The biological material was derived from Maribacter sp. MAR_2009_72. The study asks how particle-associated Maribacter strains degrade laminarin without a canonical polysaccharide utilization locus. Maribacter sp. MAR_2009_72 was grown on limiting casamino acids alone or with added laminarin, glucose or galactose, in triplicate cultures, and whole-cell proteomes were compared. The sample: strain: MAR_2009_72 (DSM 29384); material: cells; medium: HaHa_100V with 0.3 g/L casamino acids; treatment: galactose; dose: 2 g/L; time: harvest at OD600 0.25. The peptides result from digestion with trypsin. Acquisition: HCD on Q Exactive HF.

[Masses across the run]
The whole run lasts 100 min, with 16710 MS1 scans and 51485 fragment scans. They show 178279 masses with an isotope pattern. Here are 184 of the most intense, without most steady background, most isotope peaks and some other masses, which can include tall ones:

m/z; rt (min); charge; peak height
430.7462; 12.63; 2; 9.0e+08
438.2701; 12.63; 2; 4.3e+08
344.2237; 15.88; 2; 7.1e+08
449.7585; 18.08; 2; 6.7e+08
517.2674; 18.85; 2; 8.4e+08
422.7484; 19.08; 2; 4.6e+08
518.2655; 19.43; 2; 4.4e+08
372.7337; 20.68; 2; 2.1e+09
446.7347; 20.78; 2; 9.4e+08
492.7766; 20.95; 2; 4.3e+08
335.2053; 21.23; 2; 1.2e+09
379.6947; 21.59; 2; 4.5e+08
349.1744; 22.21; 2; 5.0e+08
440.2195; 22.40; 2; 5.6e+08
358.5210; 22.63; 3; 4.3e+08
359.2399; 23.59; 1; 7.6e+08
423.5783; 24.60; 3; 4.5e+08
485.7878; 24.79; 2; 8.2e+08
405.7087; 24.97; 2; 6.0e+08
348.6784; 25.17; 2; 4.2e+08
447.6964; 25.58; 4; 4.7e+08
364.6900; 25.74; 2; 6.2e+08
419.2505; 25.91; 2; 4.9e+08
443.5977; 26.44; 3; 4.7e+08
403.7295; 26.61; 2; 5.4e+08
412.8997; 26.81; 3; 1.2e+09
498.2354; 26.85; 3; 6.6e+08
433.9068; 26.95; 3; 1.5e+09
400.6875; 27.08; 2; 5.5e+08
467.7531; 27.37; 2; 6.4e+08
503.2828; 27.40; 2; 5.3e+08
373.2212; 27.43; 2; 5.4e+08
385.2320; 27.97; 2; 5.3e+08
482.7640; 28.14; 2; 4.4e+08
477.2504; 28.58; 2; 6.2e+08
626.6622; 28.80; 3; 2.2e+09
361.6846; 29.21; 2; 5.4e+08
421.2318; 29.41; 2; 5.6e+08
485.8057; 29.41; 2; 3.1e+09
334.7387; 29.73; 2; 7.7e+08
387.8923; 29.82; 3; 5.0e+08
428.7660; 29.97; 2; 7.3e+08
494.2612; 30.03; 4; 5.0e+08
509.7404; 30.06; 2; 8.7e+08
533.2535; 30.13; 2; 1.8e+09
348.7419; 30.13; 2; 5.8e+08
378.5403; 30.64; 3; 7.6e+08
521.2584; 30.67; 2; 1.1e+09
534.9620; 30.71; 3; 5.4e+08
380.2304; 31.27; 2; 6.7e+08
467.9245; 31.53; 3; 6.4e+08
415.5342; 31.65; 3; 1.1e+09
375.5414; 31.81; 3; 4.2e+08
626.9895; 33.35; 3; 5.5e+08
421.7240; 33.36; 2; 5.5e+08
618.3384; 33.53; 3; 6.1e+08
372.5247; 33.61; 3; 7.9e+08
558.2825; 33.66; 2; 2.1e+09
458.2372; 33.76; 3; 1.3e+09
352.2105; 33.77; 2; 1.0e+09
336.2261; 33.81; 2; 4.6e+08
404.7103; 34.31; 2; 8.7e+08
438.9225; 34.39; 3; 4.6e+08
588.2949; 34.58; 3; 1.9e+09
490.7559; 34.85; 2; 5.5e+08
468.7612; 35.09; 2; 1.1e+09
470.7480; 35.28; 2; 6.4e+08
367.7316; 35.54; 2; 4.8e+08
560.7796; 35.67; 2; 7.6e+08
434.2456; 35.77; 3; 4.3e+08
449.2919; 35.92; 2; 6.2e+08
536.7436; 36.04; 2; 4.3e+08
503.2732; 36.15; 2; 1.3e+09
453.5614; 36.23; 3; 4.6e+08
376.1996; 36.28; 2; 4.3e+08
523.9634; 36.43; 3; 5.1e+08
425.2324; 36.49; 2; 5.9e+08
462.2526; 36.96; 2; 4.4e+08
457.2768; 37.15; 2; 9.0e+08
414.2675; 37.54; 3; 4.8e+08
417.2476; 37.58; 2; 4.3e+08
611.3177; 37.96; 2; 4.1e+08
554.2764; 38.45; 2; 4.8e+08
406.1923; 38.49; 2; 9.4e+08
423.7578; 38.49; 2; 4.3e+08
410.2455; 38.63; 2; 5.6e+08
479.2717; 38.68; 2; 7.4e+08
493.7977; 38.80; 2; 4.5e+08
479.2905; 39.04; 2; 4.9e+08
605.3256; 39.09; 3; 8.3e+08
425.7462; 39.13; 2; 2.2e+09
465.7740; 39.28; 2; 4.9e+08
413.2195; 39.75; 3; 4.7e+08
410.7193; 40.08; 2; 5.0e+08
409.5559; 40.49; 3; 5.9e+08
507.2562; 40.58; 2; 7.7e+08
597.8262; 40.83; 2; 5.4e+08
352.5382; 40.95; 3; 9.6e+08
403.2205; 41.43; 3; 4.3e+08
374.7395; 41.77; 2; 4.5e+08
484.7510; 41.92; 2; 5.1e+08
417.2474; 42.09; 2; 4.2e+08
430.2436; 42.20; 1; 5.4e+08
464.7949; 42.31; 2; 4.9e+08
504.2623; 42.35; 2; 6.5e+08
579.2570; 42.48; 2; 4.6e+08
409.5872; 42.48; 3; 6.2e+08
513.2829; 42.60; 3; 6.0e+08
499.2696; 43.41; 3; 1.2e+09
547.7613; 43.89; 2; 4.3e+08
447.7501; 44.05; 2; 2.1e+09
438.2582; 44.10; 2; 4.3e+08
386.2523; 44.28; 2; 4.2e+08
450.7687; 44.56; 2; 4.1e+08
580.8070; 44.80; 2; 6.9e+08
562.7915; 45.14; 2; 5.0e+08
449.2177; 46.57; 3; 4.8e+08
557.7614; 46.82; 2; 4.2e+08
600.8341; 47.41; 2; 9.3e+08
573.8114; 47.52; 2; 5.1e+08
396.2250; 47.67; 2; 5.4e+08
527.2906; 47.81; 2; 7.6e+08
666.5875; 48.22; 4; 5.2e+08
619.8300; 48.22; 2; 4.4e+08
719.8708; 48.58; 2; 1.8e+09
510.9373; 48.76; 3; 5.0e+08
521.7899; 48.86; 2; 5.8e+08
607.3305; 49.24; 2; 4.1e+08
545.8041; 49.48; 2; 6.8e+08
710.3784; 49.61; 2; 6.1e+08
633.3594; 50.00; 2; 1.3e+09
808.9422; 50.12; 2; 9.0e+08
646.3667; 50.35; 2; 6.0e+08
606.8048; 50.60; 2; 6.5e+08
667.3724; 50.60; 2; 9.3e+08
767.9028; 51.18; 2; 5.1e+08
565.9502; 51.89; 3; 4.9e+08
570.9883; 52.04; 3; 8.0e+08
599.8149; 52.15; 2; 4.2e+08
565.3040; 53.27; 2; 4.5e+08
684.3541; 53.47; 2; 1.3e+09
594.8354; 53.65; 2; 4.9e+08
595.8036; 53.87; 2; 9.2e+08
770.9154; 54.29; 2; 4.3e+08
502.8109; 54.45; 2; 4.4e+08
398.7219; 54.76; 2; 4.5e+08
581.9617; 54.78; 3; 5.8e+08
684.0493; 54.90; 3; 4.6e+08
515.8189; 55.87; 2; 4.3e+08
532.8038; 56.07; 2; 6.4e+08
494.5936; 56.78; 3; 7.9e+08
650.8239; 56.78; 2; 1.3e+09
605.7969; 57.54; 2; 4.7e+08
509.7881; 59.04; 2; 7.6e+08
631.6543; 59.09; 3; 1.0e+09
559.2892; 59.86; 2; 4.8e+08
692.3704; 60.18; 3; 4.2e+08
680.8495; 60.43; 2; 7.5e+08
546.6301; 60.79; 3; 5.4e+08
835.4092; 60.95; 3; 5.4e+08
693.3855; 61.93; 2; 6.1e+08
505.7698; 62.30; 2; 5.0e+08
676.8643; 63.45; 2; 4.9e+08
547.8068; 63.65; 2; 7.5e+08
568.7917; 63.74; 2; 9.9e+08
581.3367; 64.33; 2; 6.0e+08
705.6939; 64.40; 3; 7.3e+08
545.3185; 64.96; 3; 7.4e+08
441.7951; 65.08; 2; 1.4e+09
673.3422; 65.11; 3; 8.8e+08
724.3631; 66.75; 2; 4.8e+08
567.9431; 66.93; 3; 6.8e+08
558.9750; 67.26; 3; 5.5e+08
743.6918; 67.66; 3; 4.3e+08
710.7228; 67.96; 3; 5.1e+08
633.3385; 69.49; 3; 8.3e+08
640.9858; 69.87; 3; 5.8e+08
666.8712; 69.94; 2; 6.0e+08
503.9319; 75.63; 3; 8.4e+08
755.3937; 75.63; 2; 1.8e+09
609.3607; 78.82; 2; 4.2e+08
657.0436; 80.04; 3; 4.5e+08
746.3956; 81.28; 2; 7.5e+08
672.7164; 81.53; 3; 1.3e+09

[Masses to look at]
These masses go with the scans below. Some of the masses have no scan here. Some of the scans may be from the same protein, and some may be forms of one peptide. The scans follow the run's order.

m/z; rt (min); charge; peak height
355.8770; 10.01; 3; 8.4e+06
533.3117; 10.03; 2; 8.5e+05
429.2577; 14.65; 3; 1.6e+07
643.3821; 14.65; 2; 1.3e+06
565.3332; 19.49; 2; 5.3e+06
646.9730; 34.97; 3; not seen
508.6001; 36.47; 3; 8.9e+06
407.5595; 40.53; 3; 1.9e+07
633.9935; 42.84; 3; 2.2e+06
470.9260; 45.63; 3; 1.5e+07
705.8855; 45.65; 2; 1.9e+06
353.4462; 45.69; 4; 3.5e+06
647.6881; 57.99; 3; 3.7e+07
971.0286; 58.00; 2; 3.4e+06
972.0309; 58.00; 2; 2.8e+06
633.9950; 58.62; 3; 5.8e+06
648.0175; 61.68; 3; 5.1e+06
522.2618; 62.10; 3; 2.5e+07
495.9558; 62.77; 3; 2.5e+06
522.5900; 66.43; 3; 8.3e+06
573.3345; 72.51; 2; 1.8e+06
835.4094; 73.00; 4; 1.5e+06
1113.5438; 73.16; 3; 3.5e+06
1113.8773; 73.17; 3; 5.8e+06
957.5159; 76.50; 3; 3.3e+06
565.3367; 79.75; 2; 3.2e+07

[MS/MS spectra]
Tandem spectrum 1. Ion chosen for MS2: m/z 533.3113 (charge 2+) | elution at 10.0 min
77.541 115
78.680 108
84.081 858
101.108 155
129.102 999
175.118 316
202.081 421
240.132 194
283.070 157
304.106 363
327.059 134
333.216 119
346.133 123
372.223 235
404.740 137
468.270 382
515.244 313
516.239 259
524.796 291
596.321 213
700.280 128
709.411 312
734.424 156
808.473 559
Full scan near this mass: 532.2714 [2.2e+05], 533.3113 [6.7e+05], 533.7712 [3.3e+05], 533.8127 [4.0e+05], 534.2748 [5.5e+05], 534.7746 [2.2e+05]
Hits:
1. KEVLQHGVR, probability 99%
Labelled peaks: 84.081 = immonium K-17, 101.108 = a1, 175.118 = y1, 240.132 = b2-18, 404.740 = y7^2, 468.270 = y4, 524.796 = prec-17^2, 596.321 = y5, 709.411 = y6, 808.473 = y7

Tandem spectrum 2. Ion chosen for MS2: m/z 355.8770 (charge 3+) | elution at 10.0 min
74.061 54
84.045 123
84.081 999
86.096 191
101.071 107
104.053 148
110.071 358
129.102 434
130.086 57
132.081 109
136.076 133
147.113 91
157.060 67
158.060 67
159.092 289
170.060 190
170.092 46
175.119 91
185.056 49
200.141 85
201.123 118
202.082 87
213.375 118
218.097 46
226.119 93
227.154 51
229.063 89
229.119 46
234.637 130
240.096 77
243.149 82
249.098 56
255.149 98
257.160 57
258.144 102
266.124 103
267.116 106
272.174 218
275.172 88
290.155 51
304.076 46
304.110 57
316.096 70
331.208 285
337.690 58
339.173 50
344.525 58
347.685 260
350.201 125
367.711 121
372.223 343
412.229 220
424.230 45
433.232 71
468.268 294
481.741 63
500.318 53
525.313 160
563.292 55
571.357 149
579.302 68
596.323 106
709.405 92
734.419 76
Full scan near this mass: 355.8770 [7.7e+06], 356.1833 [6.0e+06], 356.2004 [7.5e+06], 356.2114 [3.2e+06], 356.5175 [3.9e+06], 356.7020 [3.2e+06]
Same neutral mass as scan 1, in a different charge state and at about the same time. The peaks in common include scan 1's y1, y4, y5 and y6.
Hits:
1. KEVLQHGVR, probability 99%
Labelled peaks: 84.045 = immonium E-18, 84.081 = immonium K-17, 86.096 = immonium L/I, 101.071 = immonium Q, 110.071 = immonium H, 175.119 = y1, 234.637 = y4^2, 257.160 = y2-17, 258.144 = b2, 290.155 = y5-17^2, 331.208 = y3, 350.201 = prec-17^3, 468.268 = y4, 579.302 = y5-17, 596.323 = y5, 709.405 = y6
Apparently also in the isolation window: SNMYAKPQK (3+, m/z 356.18): 147.113 = y1, 202.082 = b2, 275.172 = y2, 372.223 = y3, 500.318 = y4, 571.357 = y5, 734.419 = y6

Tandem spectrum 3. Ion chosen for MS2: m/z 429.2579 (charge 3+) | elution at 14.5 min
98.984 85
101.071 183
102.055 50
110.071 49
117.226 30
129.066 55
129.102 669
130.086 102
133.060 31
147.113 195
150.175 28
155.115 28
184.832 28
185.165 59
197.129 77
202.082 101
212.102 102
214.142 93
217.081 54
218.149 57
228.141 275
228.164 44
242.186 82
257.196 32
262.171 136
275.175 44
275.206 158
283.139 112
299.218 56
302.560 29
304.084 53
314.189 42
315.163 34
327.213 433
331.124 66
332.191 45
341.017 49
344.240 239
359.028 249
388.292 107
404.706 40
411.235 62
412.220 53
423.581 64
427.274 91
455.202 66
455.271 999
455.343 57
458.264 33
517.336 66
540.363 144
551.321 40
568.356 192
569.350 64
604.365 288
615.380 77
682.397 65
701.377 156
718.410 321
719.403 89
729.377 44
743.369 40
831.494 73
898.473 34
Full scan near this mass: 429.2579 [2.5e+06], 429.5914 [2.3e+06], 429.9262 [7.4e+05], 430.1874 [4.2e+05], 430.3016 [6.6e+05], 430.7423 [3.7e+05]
Hits:
1. RAVQINSEIKK, probability 99%
Labelled peaks: 101.071 = immonium Q, 102.055 = immonium E, 129.102 = y1-18, 130.086 = y1-17, 147.113 = y1, 202.082 = NS internal, 217.081 = SE internal, 242.186 = IK internal, 257.196 = y2-18, 275.206 = y2, 299.218 = a3, 327.213 = b3, 331.124 = NSE internal, 388.292 = y3, 423.581 = prec-17^3, 427.274 = a4, 455.271 = b4, 517.336 = y4, 540.363 = a5, 568.356 = b5, 604.365 = y5, 682.397 = b6, 701.377 = y6-17, 718.410 = y6, 831.494 = y7, 898.473 = b8

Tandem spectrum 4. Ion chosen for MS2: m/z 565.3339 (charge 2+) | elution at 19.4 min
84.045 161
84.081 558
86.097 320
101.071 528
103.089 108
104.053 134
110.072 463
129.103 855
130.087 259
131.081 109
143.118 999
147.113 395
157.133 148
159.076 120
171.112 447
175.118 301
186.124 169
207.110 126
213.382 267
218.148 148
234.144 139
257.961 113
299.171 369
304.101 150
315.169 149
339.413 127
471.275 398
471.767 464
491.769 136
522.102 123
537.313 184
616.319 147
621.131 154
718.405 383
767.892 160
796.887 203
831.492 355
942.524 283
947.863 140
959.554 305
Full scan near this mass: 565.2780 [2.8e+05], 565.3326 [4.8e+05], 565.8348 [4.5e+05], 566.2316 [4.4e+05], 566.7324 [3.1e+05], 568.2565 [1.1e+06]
Relative to scan 3, this peptide measures about 156.10 Da lighter. The peaks in common include scan 3's y1, y6 and y7. Moved by the same mass: that scan's b3 to 171.112 (b2 here), b4 to 299.171 (b3 here).
Hits:
1. AVQINSEIKK, probability 80%
Labelled peaks: 84.045 = immonium E-18, 84.081 = immonium K-17, 86.097 = immonium L/I, 101.071 = immonium Q, 129.103 = y1-18, 130.087 = y1-17, 143.118 = a2, 147.113 = y1, 171.112 = b2, 299.171 = b3, 315.169 = INS internal, 471.275 = y8-18^2, 471.767 = y8-17^2, 718.405 = y6, 831.492 = y7, 942.524 = y8-17, 959.554 = y8

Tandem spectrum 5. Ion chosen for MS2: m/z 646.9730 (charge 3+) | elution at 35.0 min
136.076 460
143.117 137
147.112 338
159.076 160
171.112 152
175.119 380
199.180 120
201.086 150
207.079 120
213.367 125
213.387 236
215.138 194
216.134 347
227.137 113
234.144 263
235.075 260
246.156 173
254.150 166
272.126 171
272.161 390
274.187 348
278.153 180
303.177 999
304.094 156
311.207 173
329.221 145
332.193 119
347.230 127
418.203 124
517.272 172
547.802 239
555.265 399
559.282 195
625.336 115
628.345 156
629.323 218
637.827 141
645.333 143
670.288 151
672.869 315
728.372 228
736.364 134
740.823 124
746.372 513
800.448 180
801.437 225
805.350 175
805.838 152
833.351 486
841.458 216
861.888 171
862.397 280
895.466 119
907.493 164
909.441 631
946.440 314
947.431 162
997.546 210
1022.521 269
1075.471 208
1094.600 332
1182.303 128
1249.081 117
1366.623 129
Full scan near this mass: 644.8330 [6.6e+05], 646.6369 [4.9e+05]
Hits:
1. SKLENYQELYDHDQR at M+1, probability 99%
Labelled peaks: 136.076 = immonium Y, 175.119 = y1, 216.134 = b2, 303.177 = y2, 311.207 = b3-18, 329.221 = b3, 418.203 = y3, 555.265 = y4, 670.288 = y5, 740.823 = y11^2, 805.350 = y12^2, 833.351 = y6, 861.888 = y13^2, 862.397 = y13^2+i, 946.440 = y7, 1075.471 = y8

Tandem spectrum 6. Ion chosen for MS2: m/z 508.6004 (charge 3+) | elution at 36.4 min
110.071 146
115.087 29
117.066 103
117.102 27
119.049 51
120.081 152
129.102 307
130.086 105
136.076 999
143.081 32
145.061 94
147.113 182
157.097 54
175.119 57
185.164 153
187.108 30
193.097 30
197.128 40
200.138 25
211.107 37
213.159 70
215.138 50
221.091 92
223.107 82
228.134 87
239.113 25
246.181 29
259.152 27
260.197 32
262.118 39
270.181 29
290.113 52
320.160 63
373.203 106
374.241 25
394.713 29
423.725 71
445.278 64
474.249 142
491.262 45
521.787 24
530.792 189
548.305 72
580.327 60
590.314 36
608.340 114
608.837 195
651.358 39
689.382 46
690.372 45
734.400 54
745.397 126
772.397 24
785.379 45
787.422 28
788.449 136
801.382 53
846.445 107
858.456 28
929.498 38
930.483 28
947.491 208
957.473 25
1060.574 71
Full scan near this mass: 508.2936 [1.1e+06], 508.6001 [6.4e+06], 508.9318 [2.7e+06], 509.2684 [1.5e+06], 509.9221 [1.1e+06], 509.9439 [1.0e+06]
Hits:
1. GSYGVITTHYANLK, probability 99%
Labelled peaks: 110.071 = immonium H, 117.066 = a2, 129.102 = y1-18, 130.086 = y1-17, 136.076 = immonium Y, 145.061 = b2, 147.113 = y1, 157.097 = GV internal, 185.164 = VI-28 internal, 193.097 = YG-28 internal, 197.128 = IT-18 internal, 200.138 = NL-28 internal, 213.159 = VI internal, 215.138 = IT internal, 221.091 = YG internal, 228.134 = NL internal, 239.113 = TH internal, 260.197 = y2, 270.181 = GVI internal, 290.113 = b3-18, 320.160 = YGV internal, 373.203 = y6^2, 374.241 = y3, 423.725 = y7^2, 445.278 = y4, 474.249 = y8^2, 521.787 = y9-18^2, 530.792 = y9^2, 580.327 = y10^2, 608.340 = y5, 608.837 = y11^2, 690.372 = y12^2, 745.397 = y6, 846.445 = y7, 947.491 = y8, 1060.574 = y9

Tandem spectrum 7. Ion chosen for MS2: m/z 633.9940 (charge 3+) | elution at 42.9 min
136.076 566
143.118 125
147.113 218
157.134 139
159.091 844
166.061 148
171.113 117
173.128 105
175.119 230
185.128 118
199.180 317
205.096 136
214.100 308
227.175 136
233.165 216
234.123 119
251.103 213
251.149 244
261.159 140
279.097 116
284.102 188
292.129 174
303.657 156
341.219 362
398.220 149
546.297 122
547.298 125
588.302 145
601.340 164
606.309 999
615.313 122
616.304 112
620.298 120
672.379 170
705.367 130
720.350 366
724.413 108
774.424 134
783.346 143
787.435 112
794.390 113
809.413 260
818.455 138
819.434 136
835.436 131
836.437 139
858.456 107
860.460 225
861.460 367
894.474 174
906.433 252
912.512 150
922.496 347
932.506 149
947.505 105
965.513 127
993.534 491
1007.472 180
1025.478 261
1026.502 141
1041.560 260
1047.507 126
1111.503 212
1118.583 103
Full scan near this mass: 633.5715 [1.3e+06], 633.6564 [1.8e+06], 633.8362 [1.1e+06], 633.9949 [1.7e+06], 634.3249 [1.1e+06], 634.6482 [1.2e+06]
Hits: unidentified

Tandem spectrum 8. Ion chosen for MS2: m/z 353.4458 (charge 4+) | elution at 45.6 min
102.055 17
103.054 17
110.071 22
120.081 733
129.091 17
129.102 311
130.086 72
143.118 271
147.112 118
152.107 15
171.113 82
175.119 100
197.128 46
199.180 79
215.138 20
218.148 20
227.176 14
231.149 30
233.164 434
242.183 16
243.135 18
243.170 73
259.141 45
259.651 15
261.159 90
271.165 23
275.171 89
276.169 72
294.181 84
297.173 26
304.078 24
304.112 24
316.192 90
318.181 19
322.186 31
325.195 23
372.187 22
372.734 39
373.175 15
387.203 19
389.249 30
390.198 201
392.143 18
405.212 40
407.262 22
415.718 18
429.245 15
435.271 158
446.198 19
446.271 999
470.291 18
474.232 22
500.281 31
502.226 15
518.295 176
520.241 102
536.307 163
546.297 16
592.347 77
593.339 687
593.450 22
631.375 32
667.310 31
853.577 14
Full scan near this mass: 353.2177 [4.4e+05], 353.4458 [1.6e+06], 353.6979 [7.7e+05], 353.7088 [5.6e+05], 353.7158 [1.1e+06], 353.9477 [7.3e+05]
Hits:
1. KFEDFLIKN(+0.98)GAK, probability 99%
Labelled peaks: 102.055 = immonium E, 120.081 = immonium F, 129.102 = y1-18, 130.086 = y1-17, 147.112 = y1, 199.180 = LI-28 internal, 218.148 = y2, 227.176 = LI internal, 233.164 = FL-28 internal, 259.141 = b2-17, 259.651 = y5^2, 261.159 = FL internal, 275.171 = y3, 276.169 = b2, 316.192 = y6^2, 372.187 = y4-18, 372.734 = y7^2, 373.175 = y4-17, 387.203 = b3-18, 390.198 = y4, 392.143 = FED internal, 405.212 = b3, 446.271 = y8^2, 502.226 = b4-18, 518.295 = y5, 520.241 = b4, 631.375 = y6, 667.310 = b5

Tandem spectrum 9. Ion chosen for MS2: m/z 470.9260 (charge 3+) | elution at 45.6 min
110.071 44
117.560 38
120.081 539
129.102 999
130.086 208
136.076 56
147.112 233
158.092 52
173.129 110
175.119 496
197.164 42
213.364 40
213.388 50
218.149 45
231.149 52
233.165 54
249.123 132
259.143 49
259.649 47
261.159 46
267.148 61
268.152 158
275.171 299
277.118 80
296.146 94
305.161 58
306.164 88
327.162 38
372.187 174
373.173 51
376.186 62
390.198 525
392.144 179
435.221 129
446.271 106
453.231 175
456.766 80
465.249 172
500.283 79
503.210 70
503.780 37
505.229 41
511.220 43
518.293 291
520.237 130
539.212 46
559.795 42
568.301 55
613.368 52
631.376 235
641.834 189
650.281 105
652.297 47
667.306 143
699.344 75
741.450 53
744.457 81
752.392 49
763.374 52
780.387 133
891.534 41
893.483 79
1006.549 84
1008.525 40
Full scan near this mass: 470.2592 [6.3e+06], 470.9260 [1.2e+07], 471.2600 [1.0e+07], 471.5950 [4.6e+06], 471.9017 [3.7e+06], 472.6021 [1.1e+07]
The same neutral mass as scan 8, in a different charge state and at about the same time. Recurring here: scan 8's y1, y2, y3, y4, y5, y5^2, y6 and y8^2.
Hits:
1. KFEDFLIKN(+0.98)GAK, probability 99%
Labelled peaks: 120.081 = immonium F, 129.102 = y1-18, 130.086 = y1-17, 147.112 = y1, 218.149 = y2, 233.165 = FL-28 internal, 249.123 = FE-28 internal, 259.143 = b2-17, 259.649 = y5^2, 261.159 = FL internal, 275.171 = y3, 277.118 = FE internal, 372.187 = y4-18, 373.173 = y4-17, 376.186 = DFL internal, 390.198 = y4, 392.144 = FED internal, 446.271 = y8^2, 465.249 = prec-17^3, 503.210 = b4-17, 503.780 = y9^2, 505.229 = EDFL internal, 518.293 = y5, 520.237 = b4, 539.212 = FEDF internal, 559.795 = b9-18^2, 568.301 = y10^2, 631.376 = y6, 641.834 = y11^2, 650.281 = b5-17, 667.306 = b5, 744.457 = y7, 752.392 = a6, 763.374 = b6-17, 780.387 = b6, 891.534 = y8, 893.483 = b7, 1006.549 = y9

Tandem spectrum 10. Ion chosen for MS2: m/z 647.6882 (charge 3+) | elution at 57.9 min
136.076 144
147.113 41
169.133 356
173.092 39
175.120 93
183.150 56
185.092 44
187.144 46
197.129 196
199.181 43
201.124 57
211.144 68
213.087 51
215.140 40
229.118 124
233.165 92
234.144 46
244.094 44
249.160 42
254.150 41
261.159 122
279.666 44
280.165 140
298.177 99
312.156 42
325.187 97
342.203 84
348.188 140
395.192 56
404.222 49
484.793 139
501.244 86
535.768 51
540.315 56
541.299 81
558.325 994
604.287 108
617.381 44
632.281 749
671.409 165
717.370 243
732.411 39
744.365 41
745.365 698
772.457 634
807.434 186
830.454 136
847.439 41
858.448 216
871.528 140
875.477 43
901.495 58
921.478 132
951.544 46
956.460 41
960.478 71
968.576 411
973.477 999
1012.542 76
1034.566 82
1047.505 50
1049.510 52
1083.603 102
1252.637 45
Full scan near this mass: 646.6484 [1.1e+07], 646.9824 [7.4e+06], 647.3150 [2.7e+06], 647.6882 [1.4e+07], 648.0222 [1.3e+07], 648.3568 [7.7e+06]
Hits:
1. RAESGMILDPVTLPLNSK, probability 99%
Labelled peaks: 147.113 = y1, 169.133 = PV-28 internal, 183.150 = LP-28 internal, 185.092 = DP-28 internal, 187.144 = TL-28 internal, 197.129 = PV internal, 201.124 = VT internal, 211.144 = LP internal, 213.087 = DP internal, 215.140 = TL internal, 229.118 = LD internal, 234.144 = y2, 279.666 = y5^2, 280.165 = PVT-18 internal, 298.177 = PVT internal, 312.156 = DPV internal, 325.187 = PLN internal, 342.203 = ILD internal, 348.188 = y3, 484.793 = y9^2, 501.244 = b5, 535.768 = b10^2, 540.315 = y5-18, 541.299 = y5-17, 558.325 = y5, 604.287 = a6, 632.281 = b6, 671.409 = y6, 717.370 = a7, 745.365 = b7, 772.457 = y7, 830.454 = a8, 858.448 = b8, 871.528 = y8, 951.544 = y9-17, 956.460 = b9-17, 968.576 = y9, 973.477 = b9, 1083.603 = y10, 1252.637 = b12-18

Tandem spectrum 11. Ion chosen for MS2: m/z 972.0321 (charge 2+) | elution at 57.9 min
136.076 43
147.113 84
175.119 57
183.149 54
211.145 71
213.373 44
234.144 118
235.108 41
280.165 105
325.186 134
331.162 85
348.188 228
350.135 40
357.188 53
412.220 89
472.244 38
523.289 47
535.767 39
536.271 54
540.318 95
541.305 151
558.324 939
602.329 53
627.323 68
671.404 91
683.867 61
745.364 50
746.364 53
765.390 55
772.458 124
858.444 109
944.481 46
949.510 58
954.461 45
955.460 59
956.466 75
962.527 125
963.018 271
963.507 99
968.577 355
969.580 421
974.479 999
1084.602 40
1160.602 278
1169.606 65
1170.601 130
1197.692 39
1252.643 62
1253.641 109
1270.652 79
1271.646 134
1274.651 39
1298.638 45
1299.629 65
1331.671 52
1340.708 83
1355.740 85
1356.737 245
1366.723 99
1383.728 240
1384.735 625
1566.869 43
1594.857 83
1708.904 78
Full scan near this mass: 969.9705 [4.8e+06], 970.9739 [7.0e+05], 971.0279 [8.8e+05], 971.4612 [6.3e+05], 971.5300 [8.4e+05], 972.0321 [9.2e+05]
Hits:
1. RAESGMILDPVTLPLNSK at M+2, probability 99%
Labelled peaks: 147.113 = y1, 183.149 = LP-28 internal, 211.145 = LP internal, 234.144 = y2, 325.186 = PLN internal, 331.162 = y3-17, 348.188 = y3, 357.188 = b3, 412.220 = PLNS internal, 535.767 = b10^2, 536.271 = b10^2+i, 540.318 = y5-18, 541.305 = y5-17, 558.324 = y5, 671.404 = y6, 745.364 = b7, 746.364 = b7+i, 772.458 = y7, 858.444 = b8, 955.460 = b9-18, 956.466 = b9-18+i, 962.527 = prec-17^2, 968.577 = y9, 969.580 = y9+i, 1169.606 = b11, 1170.601 = b11+i, 1252.643 = b12-18, 1253.641 = b12-18+i, 1270.652 = b12, 1271.646 = b12+i, 1355.740 = a13, 1356.737 = a13+i, 1383.728 = b13, 1384.735 = b13+i, 1566.869 = y15-18

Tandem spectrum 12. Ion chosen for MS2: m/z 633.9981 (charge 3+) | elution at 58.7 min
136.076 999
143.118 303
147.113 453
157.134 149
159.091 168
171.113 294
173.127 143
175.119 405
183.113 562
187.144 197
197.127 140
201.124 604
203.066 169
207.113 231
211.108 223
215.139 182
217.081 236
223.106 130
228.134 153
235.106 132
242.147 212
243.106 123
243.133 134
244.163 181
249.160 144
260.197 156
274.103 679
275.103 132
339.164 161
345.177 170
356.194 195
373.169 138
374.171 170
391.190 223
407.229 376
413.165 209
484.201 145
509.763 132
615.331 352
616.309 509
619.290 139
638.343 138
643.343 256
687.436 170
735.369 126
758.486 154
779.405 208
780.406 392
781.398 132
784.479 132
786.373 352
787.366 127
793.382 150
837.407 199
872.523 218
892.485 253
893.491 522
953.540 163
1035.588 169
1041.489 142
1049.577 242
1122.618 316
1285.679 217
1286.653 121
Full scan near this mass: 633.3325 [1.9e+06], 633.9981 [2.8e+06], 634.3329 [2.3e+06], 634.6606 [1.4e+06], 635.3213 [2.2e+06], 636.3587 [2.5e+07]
Hits:
1. EVSDALYSYNAALDKIK, probability 98%
Labelled peaks: 136.076 = immonium Y, 147.113 = y1, 201.124 = a2, 211.108 = b2-18, 260.197 = y2, 274.103 = SDA internal, 373.169 = VSDA internal, 413.165 = b4-18, 484.201 = b5-18, 643.343 = y11^2, 687.436 = y6, 872.523 = y8, 1035.588 = y9, 1122.618 = y10, 1285.679 = y11

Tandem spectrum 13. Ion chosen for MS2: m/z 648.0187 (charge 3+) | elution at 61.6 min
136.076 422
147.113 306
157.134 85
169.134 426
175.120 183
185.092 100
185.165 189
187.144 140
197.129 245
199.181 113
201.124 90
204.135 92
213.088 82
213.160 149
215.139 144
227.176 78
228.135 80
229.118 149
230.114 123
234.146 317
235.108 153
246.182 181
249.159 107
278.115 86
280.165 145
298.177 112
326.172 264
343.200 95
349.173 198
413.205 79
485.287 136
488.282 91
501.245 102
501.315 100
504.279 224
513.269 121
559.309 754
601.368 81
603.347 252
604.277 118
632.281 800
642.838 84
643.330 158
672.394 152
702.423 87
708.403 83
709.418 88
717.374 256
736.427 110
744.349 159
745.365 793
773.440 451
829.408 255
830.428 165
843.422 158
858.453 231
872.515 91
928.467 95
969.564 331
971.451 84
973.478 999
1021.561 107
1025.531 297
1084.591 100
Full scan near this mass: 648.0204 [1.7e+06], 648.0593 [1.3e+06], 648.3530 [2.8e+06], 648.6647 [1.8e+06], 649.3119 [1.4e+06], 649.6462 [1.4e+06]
Relative to scan 10, this peptide measures about 0.99 Da heavier. Recurring here: that scan's b5, b6, b7, b8, b9, y1 and y2. Moved by the same mass: scan 10's y3 to 349.173, y5 to 559.309, y6 to 672.394, y7 to 773.440, y8 to 872.515.
Hits:
1. RAESGMILDPVTLPLN(+0.98)SK, probability 99%
Labelled peaks: 147.113 = y1, 169.134 = PV-28 internal, 185.092 = DP-28 internal, 187.144 = TL-28 internal, 197.129 = PV internal, 199.181 = IL-28 internal, 201.124 = VT internal, 213.088 = DP internal, 215.139 = TL internal, 227.176 = IL internal, 229.118 = LD internal, 234.146 = y2, 280.165 = PVT-18 internal, 298.177 = PVT internal, 326.172 = LDP internal, 349.173 = y3, 413.205 = DPVT internal, 485.287 = y9^2, 501.245 = b5, 559.309 = y5, 632.281 = b6, 672.394 = y6, 717.374 = a7, 745.365 = b7, 773.440 = y7, 858.453 = b8, 872.515 = y8, 969.564 = y9, 973.478 = b9, 1084.591 = y10

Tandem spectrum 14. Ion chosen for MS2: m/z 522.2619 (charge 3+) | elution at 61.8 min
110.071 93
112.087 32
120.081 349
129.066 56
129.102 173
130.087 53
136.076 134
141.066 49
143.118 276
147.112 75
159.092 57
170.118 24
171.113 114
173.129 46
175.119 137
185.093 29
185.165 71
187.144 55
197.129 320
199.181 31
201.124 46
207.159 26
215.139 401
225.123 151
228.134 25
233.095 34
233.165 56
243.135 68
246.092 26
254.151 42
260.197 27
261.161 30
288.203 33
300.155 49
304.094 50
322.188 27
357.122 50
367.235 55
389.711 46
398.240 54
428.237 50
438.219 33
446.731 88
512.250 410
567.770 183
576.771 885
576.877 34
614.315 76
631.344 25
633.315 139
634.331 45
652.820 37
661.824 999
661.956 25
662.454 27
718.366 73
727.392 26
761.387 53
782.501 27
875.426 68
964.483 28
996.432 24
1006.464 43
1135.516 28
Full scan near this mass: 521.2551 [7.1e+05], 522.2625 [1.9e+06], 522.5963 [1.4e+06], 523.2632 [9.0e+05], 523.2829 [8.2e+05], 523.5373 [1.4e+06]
Hits:
1. ELGLEMNFWNRR, probability 99%
Labelled peaks: 112.087 = immonium R-17, 120.081 = immonium F, 143.118 = LG-28 internal, 159.092 = immonium W, 171.113 = LG internal, 175.119 = y1, 215.139 = a2, 225.123 = b2-18, 243.135 = b2, 246.092 = MN internal, 300.155 = b3, 389.711 = y5^2, 428.237 = y3-17, 438.219 = y6-17^2, 446.731 = y6^2, 512.250 = y7^2, 567.770 = y8-18^2, 576.771 = y8^2, 614.315 = y4-17, 631.344 = y4, 633.315 = y9^2, 652.820 = y10-18^2, 661.824 = y10^2, 718.366 = y11^2, 761.387 = y5-17, 875.426 = y6-17, 1006.464 = y7-17, 1135.516 = y8-17

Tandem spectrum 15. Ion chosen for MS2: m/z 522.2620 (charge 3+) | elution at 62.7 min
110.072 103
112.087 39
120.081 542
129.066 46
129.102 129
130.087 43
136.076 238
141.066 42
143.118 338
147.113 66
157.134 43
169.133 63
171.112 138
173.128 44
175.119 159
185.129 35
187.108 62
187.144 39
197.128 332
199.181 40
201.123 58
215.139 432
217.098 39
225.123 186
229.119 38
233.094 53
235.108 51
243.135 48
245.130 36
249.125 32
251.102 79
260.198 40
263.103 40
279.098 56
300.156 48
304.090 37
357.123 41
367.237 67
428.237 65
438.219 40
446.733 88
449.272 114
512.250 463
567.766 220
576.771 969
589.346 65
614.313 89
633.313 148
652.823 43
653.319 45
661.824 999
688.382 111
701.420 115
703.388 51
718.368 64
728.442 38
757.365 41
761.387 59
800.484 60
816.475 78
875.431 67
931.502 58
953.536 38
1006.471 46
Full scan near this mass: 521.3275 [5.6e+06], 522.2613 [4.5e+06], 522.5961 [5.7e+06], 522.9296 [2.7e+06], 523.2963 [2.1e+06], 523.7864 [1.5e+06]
Same precursor as scan 14. Shared peaks include that scan's b3, y1, y6^2, y7^2, y8^2, y9^2, y10^2 and y11^2.
Hits:
1. ELGLEMNFWNRR, probability 99%
Labelled peaks: 112.087 = immonium R-17, 120.081 = immonium F, 143.118 = LG-28 internal, 171.112 = LG internal, 175.119 = y1, 215.139 = a2, 225.123 = b2-18, 243.135 = b2, 300.156 = b3, 428.237 = y3-17, 438.219 = y6-17^2, 446.733 = y6^2, 512.250 = y7^2, 567.766 = y8-18^2, 576.771 = y8^2, 614.313 = y4-17, 633.313 = y9^2, 652.823 = y10-18^2, 653.319 = y10-17^2, 661.824 = y10^2, 718.368 = y11^2, 761.387 = y5-17, 875.431 = y6-17, 1006.471 = y7-17

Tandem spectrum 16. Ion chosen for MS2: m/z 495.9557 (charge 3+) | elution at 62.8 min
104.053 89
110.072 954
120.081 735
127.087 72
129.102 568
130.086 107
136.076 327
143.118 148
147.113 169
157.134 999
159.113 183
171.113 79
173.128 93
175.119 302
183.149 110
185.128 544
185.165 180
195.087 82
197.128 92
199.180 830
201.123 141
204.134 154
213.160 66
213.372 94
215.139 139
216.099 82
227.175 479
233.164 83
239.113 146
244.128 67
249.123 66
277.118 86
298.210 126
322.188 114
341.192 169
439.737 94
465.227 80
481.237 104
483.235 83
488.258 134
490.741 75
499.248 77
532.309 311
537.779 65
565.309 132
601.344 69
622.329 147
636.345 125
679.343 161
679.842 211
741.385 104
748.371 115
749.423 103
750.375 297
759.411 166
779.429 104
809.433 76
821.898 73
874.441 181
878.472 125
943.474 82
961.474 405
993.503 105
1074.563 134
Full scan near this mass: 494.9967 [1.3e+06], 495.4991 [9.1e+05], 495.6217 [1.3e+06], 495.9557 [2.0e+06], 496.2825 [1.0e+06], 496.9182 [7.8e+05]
Hits: unassigned

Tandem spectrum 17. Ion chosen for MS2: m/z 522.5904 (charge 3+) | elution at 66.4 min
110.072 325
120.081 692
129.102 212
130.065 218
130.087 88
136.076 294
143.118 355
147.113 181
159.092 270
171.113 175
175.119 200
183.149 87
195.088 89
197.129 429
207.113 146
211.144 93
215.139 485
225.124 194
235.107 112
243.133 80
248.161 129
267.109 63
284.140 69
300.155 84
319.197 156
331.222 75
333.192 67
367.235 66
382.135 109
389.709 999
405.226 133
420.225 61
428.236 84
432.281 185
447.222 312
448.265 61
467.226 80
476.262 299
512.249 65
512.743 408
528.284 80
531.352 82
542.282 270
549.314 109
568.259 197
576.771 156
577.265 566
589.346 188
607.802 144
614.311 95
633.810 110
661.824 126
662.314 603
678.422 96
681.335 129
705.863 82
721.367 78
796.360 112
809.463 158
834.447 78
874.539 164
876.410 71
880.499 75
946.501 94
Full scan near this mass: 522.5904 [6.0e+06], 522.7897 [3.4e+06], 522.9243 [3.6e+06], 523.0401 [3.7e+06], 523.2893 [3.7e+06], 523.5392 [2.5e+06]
Compared with scan 15, the neutral mass is about 0.99 Da heavier. Shared peaks include that scan's b2, b3 and y1. Moved by the same mass, divided by the ion's charge: scan 15's y6^2 to 447.222, y7^2 to 512.743, y8^2 to 577.265, y9^2 to 633.810, y10^2 to 662.314.
Hits:
1. ELGLEMN(+0.98)FWNRR, probability 99%
Labelled peaks: 120.081 = immonium F, 143.118 = LG-28 internal, 159.092 = immonium W, 171.113 = LG internal, 175.119 = y1, 215.139 = a2, 225.124 = b2-18, 243.133 = b2, 300.155 = b3, 331.222 = y2, 389.709 = y5^2, 428.236 = y3-17, 447.222 = y6^2, 512.743 = y7^2, 542.282 = b5, 568.259 = y8-18^2, 577.265 = y8^2, 614.311 = y4-17, 633.810 = y9^2, 662.314 = y10^2, 876.410 = y6-17

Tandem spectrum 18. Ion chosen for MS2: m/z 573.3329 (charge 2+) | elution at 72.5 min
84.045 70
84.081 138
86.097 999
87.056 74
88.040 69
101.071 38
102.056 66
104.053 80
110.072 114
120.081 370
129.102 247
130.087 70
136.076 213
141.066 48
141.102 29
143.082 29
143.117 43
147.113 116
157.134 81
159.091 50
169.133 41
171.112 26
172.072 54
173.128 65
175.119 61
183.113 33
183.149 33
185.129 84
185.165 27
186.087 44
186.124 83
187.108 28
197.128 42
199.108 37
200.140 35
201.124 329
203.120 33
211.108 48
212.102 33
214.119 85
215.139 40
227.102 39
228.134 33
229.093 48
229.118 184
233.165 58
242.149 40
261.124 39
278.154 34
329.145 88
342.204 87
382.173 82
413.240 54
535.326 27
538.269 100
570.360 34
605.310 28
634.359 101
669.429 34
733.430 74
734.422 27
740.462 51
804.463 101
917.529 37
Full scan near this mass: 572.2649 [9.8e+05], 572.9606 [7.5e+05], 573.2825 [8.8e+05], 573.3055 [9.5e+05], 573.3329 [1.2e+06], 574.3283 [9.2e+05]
Hits:
1. DILAVLQM(+15.99)VK, probability 99%
Labelled peaks: 84.045 = immonium Q-17, 84.081 = immonium K-17, 86.097 = immonium L/I, 88.040 = a1, 101.071 = immonium Q, 104.053 = immonium M, 129.102 = y1-18, 130.087 = y1-17, 143.117 = AV-28 internal, 147.113 = y1, 157.134 = LA-28 internal, 171.112 = AV internal, 185.129 = LA internal, 201.124 = a2, 211.108 = b2-18, 229.118 = b2, 242.149 = LQ internal, 342.204 = b3, 413.240 = b4, 570.360 = y5-64, 634.359 = y5, 669.429 = y6-64, 733.430 = y6, 740.462 = y7-64, 804.463 = y7

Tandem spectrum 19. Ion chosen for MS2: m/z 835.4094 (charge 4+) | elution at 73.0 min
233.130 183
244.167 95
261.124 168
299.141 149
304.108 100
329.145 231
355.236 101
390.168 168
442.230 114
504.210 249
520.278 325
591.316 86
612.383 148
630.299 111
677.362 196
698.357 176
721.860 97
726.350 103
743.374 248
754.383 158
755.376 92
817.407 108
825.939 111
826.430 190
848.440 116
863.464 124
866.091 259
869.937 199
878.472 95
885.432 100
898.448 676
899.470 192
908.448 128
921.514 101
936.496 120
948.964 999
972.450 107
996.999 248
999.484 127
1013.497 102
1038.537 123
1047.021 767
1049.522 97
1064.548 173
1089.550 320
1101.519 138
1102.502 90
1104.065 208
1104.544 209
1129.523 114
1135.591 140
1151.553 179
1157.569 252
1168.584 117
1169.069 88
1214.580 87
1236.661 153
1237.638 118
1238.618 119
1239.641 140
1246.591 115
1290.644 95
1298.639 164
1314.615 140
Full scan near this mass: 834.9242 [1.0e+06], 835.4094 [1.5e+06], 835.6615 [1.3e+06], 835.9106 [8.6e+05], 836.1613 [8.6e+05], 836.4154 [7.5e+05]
Hits:
1. NVDLMGLPYENPVTGGSVYYRN(+0.98)GNDIINPR, probability 50%
2. NVDLMGLPYENPVTGGSVYYRNGN(+0.98)DIINPR, probability 35%
Labelled peaks, assuming the first: 233.130 = PY-28 internal, 261.124 = PY internal, 329.145 = b3, 390.168 = PYE internal, 442.230 = b4, 504.210 = PYEN internal, 612.383 = y5, 630.299 = b6, 698.357 = y19^3, 726.350 = b7-17, 743.374 = b7, 866.091 = y23^3, 869.937 = y15^2, 898.448 = y16^2, 948.964 = y17^2, 1013.497 = y9, 1038.537 = y19-17^2, 1047.021 = y19^2, 1104.065 = y20^2, 1168.584 = y21^2, 1246.591 = b11, 1298.639 = y23^2

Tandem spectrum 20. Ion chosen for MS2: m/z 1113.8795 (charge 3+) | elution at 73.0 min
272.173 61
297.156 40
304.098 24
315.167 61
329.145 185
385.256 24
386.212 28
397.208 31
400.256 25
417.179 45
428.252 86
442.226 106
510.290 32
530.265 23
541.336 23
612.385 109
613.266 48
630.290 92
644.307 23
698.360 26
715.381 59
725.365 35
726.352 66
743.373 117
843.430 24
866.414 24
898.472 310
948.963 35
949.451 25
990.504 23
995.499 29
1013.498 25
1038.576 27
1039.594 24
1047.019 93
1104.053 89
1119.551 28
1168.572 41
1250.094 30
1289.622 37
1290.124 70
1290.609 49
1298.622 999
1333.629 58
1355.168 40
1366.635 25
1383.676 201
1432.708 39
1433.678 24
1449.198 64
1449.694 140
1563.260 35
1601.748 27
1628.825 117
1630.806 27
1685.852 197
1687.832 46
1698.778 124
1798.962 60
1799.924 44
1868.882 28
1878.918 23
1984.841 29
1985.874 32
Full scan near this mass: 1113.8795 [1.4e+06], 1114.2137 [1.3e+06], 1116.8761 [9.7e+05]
Hits:
1. NVDLMGLPYENPVTGGSVYYRN(+0.98)GNDIINPR at M+1, probability 90%
Labelled peaks: 272.173 = y2, 315.167 = VTGG internal, 329.145 = b3, 386.212 = y3, 417.179 = DLMG internal, 442.226 = b4, 612.385 = y5, 613.266 = b6-17, 630.290 = b6, 715.381 = a7, 725.365 = b7-18, 726.352 = b7-17, 743.373 = b7, 898.472 = y8, 948.963 = y17^2, 995.499 = y9-18, 1013.498 = y9, 1047.019 = y19^2, 1104.053 = y20^2, 1168.572 = y21^2, 1250.094 = y22^2, 1289.622 = y23-18^2, 1290.124 = y23-17^2, 1298.622 = y23^2, 1355.168 = y24^2, 1383.676 = y25^2, 1449.198 = y26^2, 1449.694 = y26^2+i, 1563.260 = y28^2, 1878.918 = y17-18

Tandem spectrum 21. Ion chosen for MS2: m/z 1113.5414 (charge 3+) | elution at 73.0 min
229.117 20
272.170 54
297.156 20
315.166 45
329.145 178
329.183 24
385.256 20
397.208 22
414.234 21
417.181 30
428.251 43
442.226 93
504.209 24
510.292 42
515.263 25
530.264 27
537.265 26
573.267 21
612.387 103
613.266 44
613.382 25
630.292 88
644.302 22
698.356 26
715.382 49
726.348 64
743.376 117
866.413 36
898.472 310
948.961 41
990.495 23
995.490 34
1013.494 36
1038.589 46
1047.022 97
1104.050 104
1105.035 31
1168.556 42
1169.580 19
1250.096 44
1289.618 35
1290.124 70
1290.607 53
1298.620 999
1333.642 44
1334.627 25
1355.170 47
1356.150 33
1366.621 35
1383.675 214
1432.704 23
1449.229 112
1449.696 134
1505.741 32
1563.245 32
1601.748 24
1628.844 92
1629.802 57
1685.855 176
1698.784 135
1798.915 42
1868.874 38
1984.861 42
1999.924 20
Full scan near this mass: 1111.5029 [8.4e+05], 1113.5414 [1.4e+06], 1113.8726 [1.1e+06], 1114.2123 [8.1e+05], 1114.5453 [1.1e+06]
Hits:
1. NVDLMGLPYENPVTGGSVYYRN(+0.98)GNDIINPR, probability 98%
Labelled peaks: 229.117 = DL internal, 272.170 = y2, 315.166 = VTGG internal, 329.145 = b3, 414.234 = a4, 417.181 = DLMG internal, 442.226 = b4, 504.209 = PYEN internal, 573.267 = b5, 612.387 = y5, 613.266 = b6-17, 630.292 = b6, 715.382 = a7, 726.348 = b7-17, 743.376 = b7, 898.472 = y8, 948.961 = y17^2, 995.490 = y9-18, 1013.494 = y9, 1047.022 = y19^2, 1104.050 = y20^2, 1168.556 = y21^2, 1169.580 = y10, 1250.096 = y22^2, 1289.618 = y23-18^2, 1290.124 = y23-17^2, 1298.620 = y23^2, 1355.170 = y24^2, 1383.675 = y25^2, 1505.741 = y27^2, 1563.245 = y28^2

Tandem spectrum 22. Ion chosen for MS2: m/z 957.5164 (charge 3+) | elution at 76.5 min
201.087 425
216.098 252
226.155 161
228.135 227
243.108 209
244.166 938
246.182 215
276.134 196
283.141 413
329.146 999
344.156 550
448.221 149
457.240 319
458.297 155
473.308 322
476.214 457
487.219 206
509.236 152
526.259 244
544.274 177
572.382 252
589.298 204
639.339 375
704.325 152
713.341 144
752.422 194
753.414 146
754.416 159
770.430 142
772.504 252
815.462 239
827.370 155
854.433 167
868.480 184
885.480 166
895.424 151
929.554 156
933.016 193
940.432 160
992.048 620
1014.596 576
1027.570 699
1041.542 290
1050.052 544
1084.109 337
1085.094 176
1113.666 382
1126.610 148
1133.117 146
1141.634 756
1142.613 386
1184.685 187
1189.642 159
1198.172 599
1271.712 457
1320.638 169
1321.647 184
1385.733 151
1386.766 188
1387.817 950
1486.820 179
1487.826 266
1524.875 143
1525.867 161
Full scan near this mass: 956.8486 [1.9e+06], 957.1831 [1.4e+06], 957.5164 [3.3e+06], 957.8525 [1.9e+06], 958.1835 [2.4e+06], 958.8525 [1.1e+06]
Hits:
1. AEQFLDLATQQTHPFTIASTLVTLPK, probability 90%
Labelled peaks: 201.087 = b2, 226.155 = y2-18, 244.166 = y2, 276.134 = QF internal, 329.146 = b3, 448.221 = a4, 458.297 = y4, 476.214 = b4, 589.298 = b5, 704.325 = b6, 933.016 = y17-17^2, 992.048 = y18^2, 1027.570 = y19^2, 1084.109 = y20^2, 1133.117 = y21-17^2, 1141.634 = y21^2, 1189.642 = y22-17^2, 1198.172 = y22^2, 1271.712 = y23^2, 1387.817 = y13, 1524.875 = y14, 1525.867 = y14+i

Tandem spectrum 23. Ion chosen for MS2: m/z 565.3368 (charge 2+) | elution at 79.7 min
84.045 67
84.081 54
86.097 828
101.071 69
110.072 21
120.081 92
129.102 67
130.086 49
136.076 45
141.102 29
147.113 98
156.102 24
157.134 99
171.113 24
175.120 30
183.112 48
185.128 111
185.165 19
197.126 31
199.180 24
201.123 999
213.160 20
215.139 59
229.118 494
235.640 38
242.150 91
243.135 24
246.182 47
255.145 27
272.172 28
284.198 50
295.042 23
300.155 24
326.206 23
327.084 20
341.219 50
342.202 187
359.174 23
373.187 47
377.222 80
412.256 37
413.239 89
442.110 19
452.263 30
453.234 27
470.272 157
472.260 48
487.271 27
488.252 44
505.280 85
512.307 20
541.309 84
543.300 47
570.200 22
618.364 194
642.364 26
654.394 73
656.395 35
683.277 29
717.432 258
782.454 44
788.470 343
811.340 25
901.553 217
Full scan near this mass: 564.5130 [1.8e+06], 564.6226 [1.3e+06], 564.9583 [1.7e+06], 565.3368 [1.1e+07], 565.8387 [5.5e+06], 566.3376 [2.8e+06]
Compared with scan 18, the neutral mass is about 15.99 Da lighter. Recurring here: that scan's b2, b3, b4 and y1. Shifted by that mass: scan 18's y5 to 618.364, y6 to 717.432, y7 to 788.470.
Hits:
1. DILAVLQMVK, probability 99%
Labelled peaks: 84.045 = immonium Q-17, 84.081 = immonium K-17, 86.097 = immonium L/I, 101.071 = immonium Q, 129.102 = y1-18, 130.086 = y1-17, 147.113 = y1, 157.134 = LA-28 internal, 171.113 = AV internal, 185.128 = LA internal, 185.165 = VL-28 internal, 201.123 = a2, 213.160 = VL internal, 229.118 = b2, 242.150 = LQ internal, 246.182 = y2, 284.198 = LAV internal, 341.219 = VLQ internal, 342.202 = b3, 359.174 = QMV internal, 373.187 = LQM internal, 377.222 = y3, 412.256 = AVLQ internal, 413.239 = b4, 472.260 = VLQM internal, 487.271 = y4-18, 488.252 = y4-17, 505.280 = y4, 512.307 = b5, 618.364 = y5, 717.432 = y6, 788.470 = y7, 901.553 = y8

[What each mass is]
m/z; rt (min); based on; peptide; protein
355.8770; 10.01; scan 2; KEVLQHGVR; -
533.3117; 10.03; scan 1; KEVLQHGVR; -
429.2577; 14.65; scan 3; RAVQINSEIKK; DNA-directed RNA polymerase subunit omega (A0A223VBN0)
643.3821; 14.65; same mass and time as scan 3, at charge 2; RAVQINSEIKK; DNA-directed RNA polymerase subunit omega (A0A223VBN0)
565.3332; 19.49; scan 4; AVQINSEIKK (uncertain); DNA-directed RNA polymerase subunit omega (A0A223VBN0), if the peptide is right
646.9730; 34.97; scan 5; SKLENYQELYDHDQR at M+1; DNA mismatch repair protein MutS2 (A0ABY0UAN6)
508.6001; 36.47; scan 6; GSYGVITTHYANLK; DNA mismatch repair protein MutS2 (A0ABY0UAN6)
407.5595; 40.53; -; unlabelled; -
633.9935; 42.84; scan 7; unlabelled; -
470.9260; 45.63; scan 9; KFEDFLIKN(+0.98)GAK; -
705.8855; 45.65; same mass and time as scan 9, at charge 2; KFEDFLIKN(+0.98)GAK; -
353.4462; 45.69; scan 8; KFEDFLIKN(+0.98)GAK; -
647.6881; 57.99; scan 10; RAESGMILDPVTLPLNSK; -
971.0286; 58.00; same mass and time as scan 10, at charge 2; RAESGMILDPVTLPLNSK; -
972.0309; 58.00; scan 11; RAESGMILDPVTLPLNSK at M+2; -
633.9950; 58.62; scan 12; EVSDALYSYNAALDKIK; -
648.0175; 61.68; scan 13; RAESGMILDPVTLPLN(+0.98)SK; -
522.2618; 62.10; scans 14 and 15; ELGLEMNFWNRR; -
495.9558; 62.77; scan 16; unlabelled; -
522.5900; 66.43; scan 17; ELGLEMN(+0.98)FWNRR; -
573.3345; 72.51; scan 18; DILAVLQM(+15.99)VK; -
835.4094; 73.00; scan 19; NVDLMGLPYENPVTGGSVYYRN(+0.98)GNDIINPR (site uncertain); -
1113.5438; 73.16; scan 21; NVDLMGLPYENPVTGGSVYYRN(+0.98)GNDIINPR; -
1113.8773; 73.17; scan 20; NVDLMGLPYENPVTGGSVYYRN(+0.98)GNDIINPR at M+1; -
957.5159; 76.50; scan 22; AEQFLDLATQQTHPFTIASTLVTLPK; -
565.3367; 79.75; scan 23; DILAVLQMVK; -

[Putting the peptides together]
- Scans 5 and 6: 2 peptides of DNA mismatch repair protein MutS2 (SAMN05192545_1242, A0ABY0UAN6, Maribacter dokdonensis). These scans cover residues 448-461 and 570-584 of its 723 residues.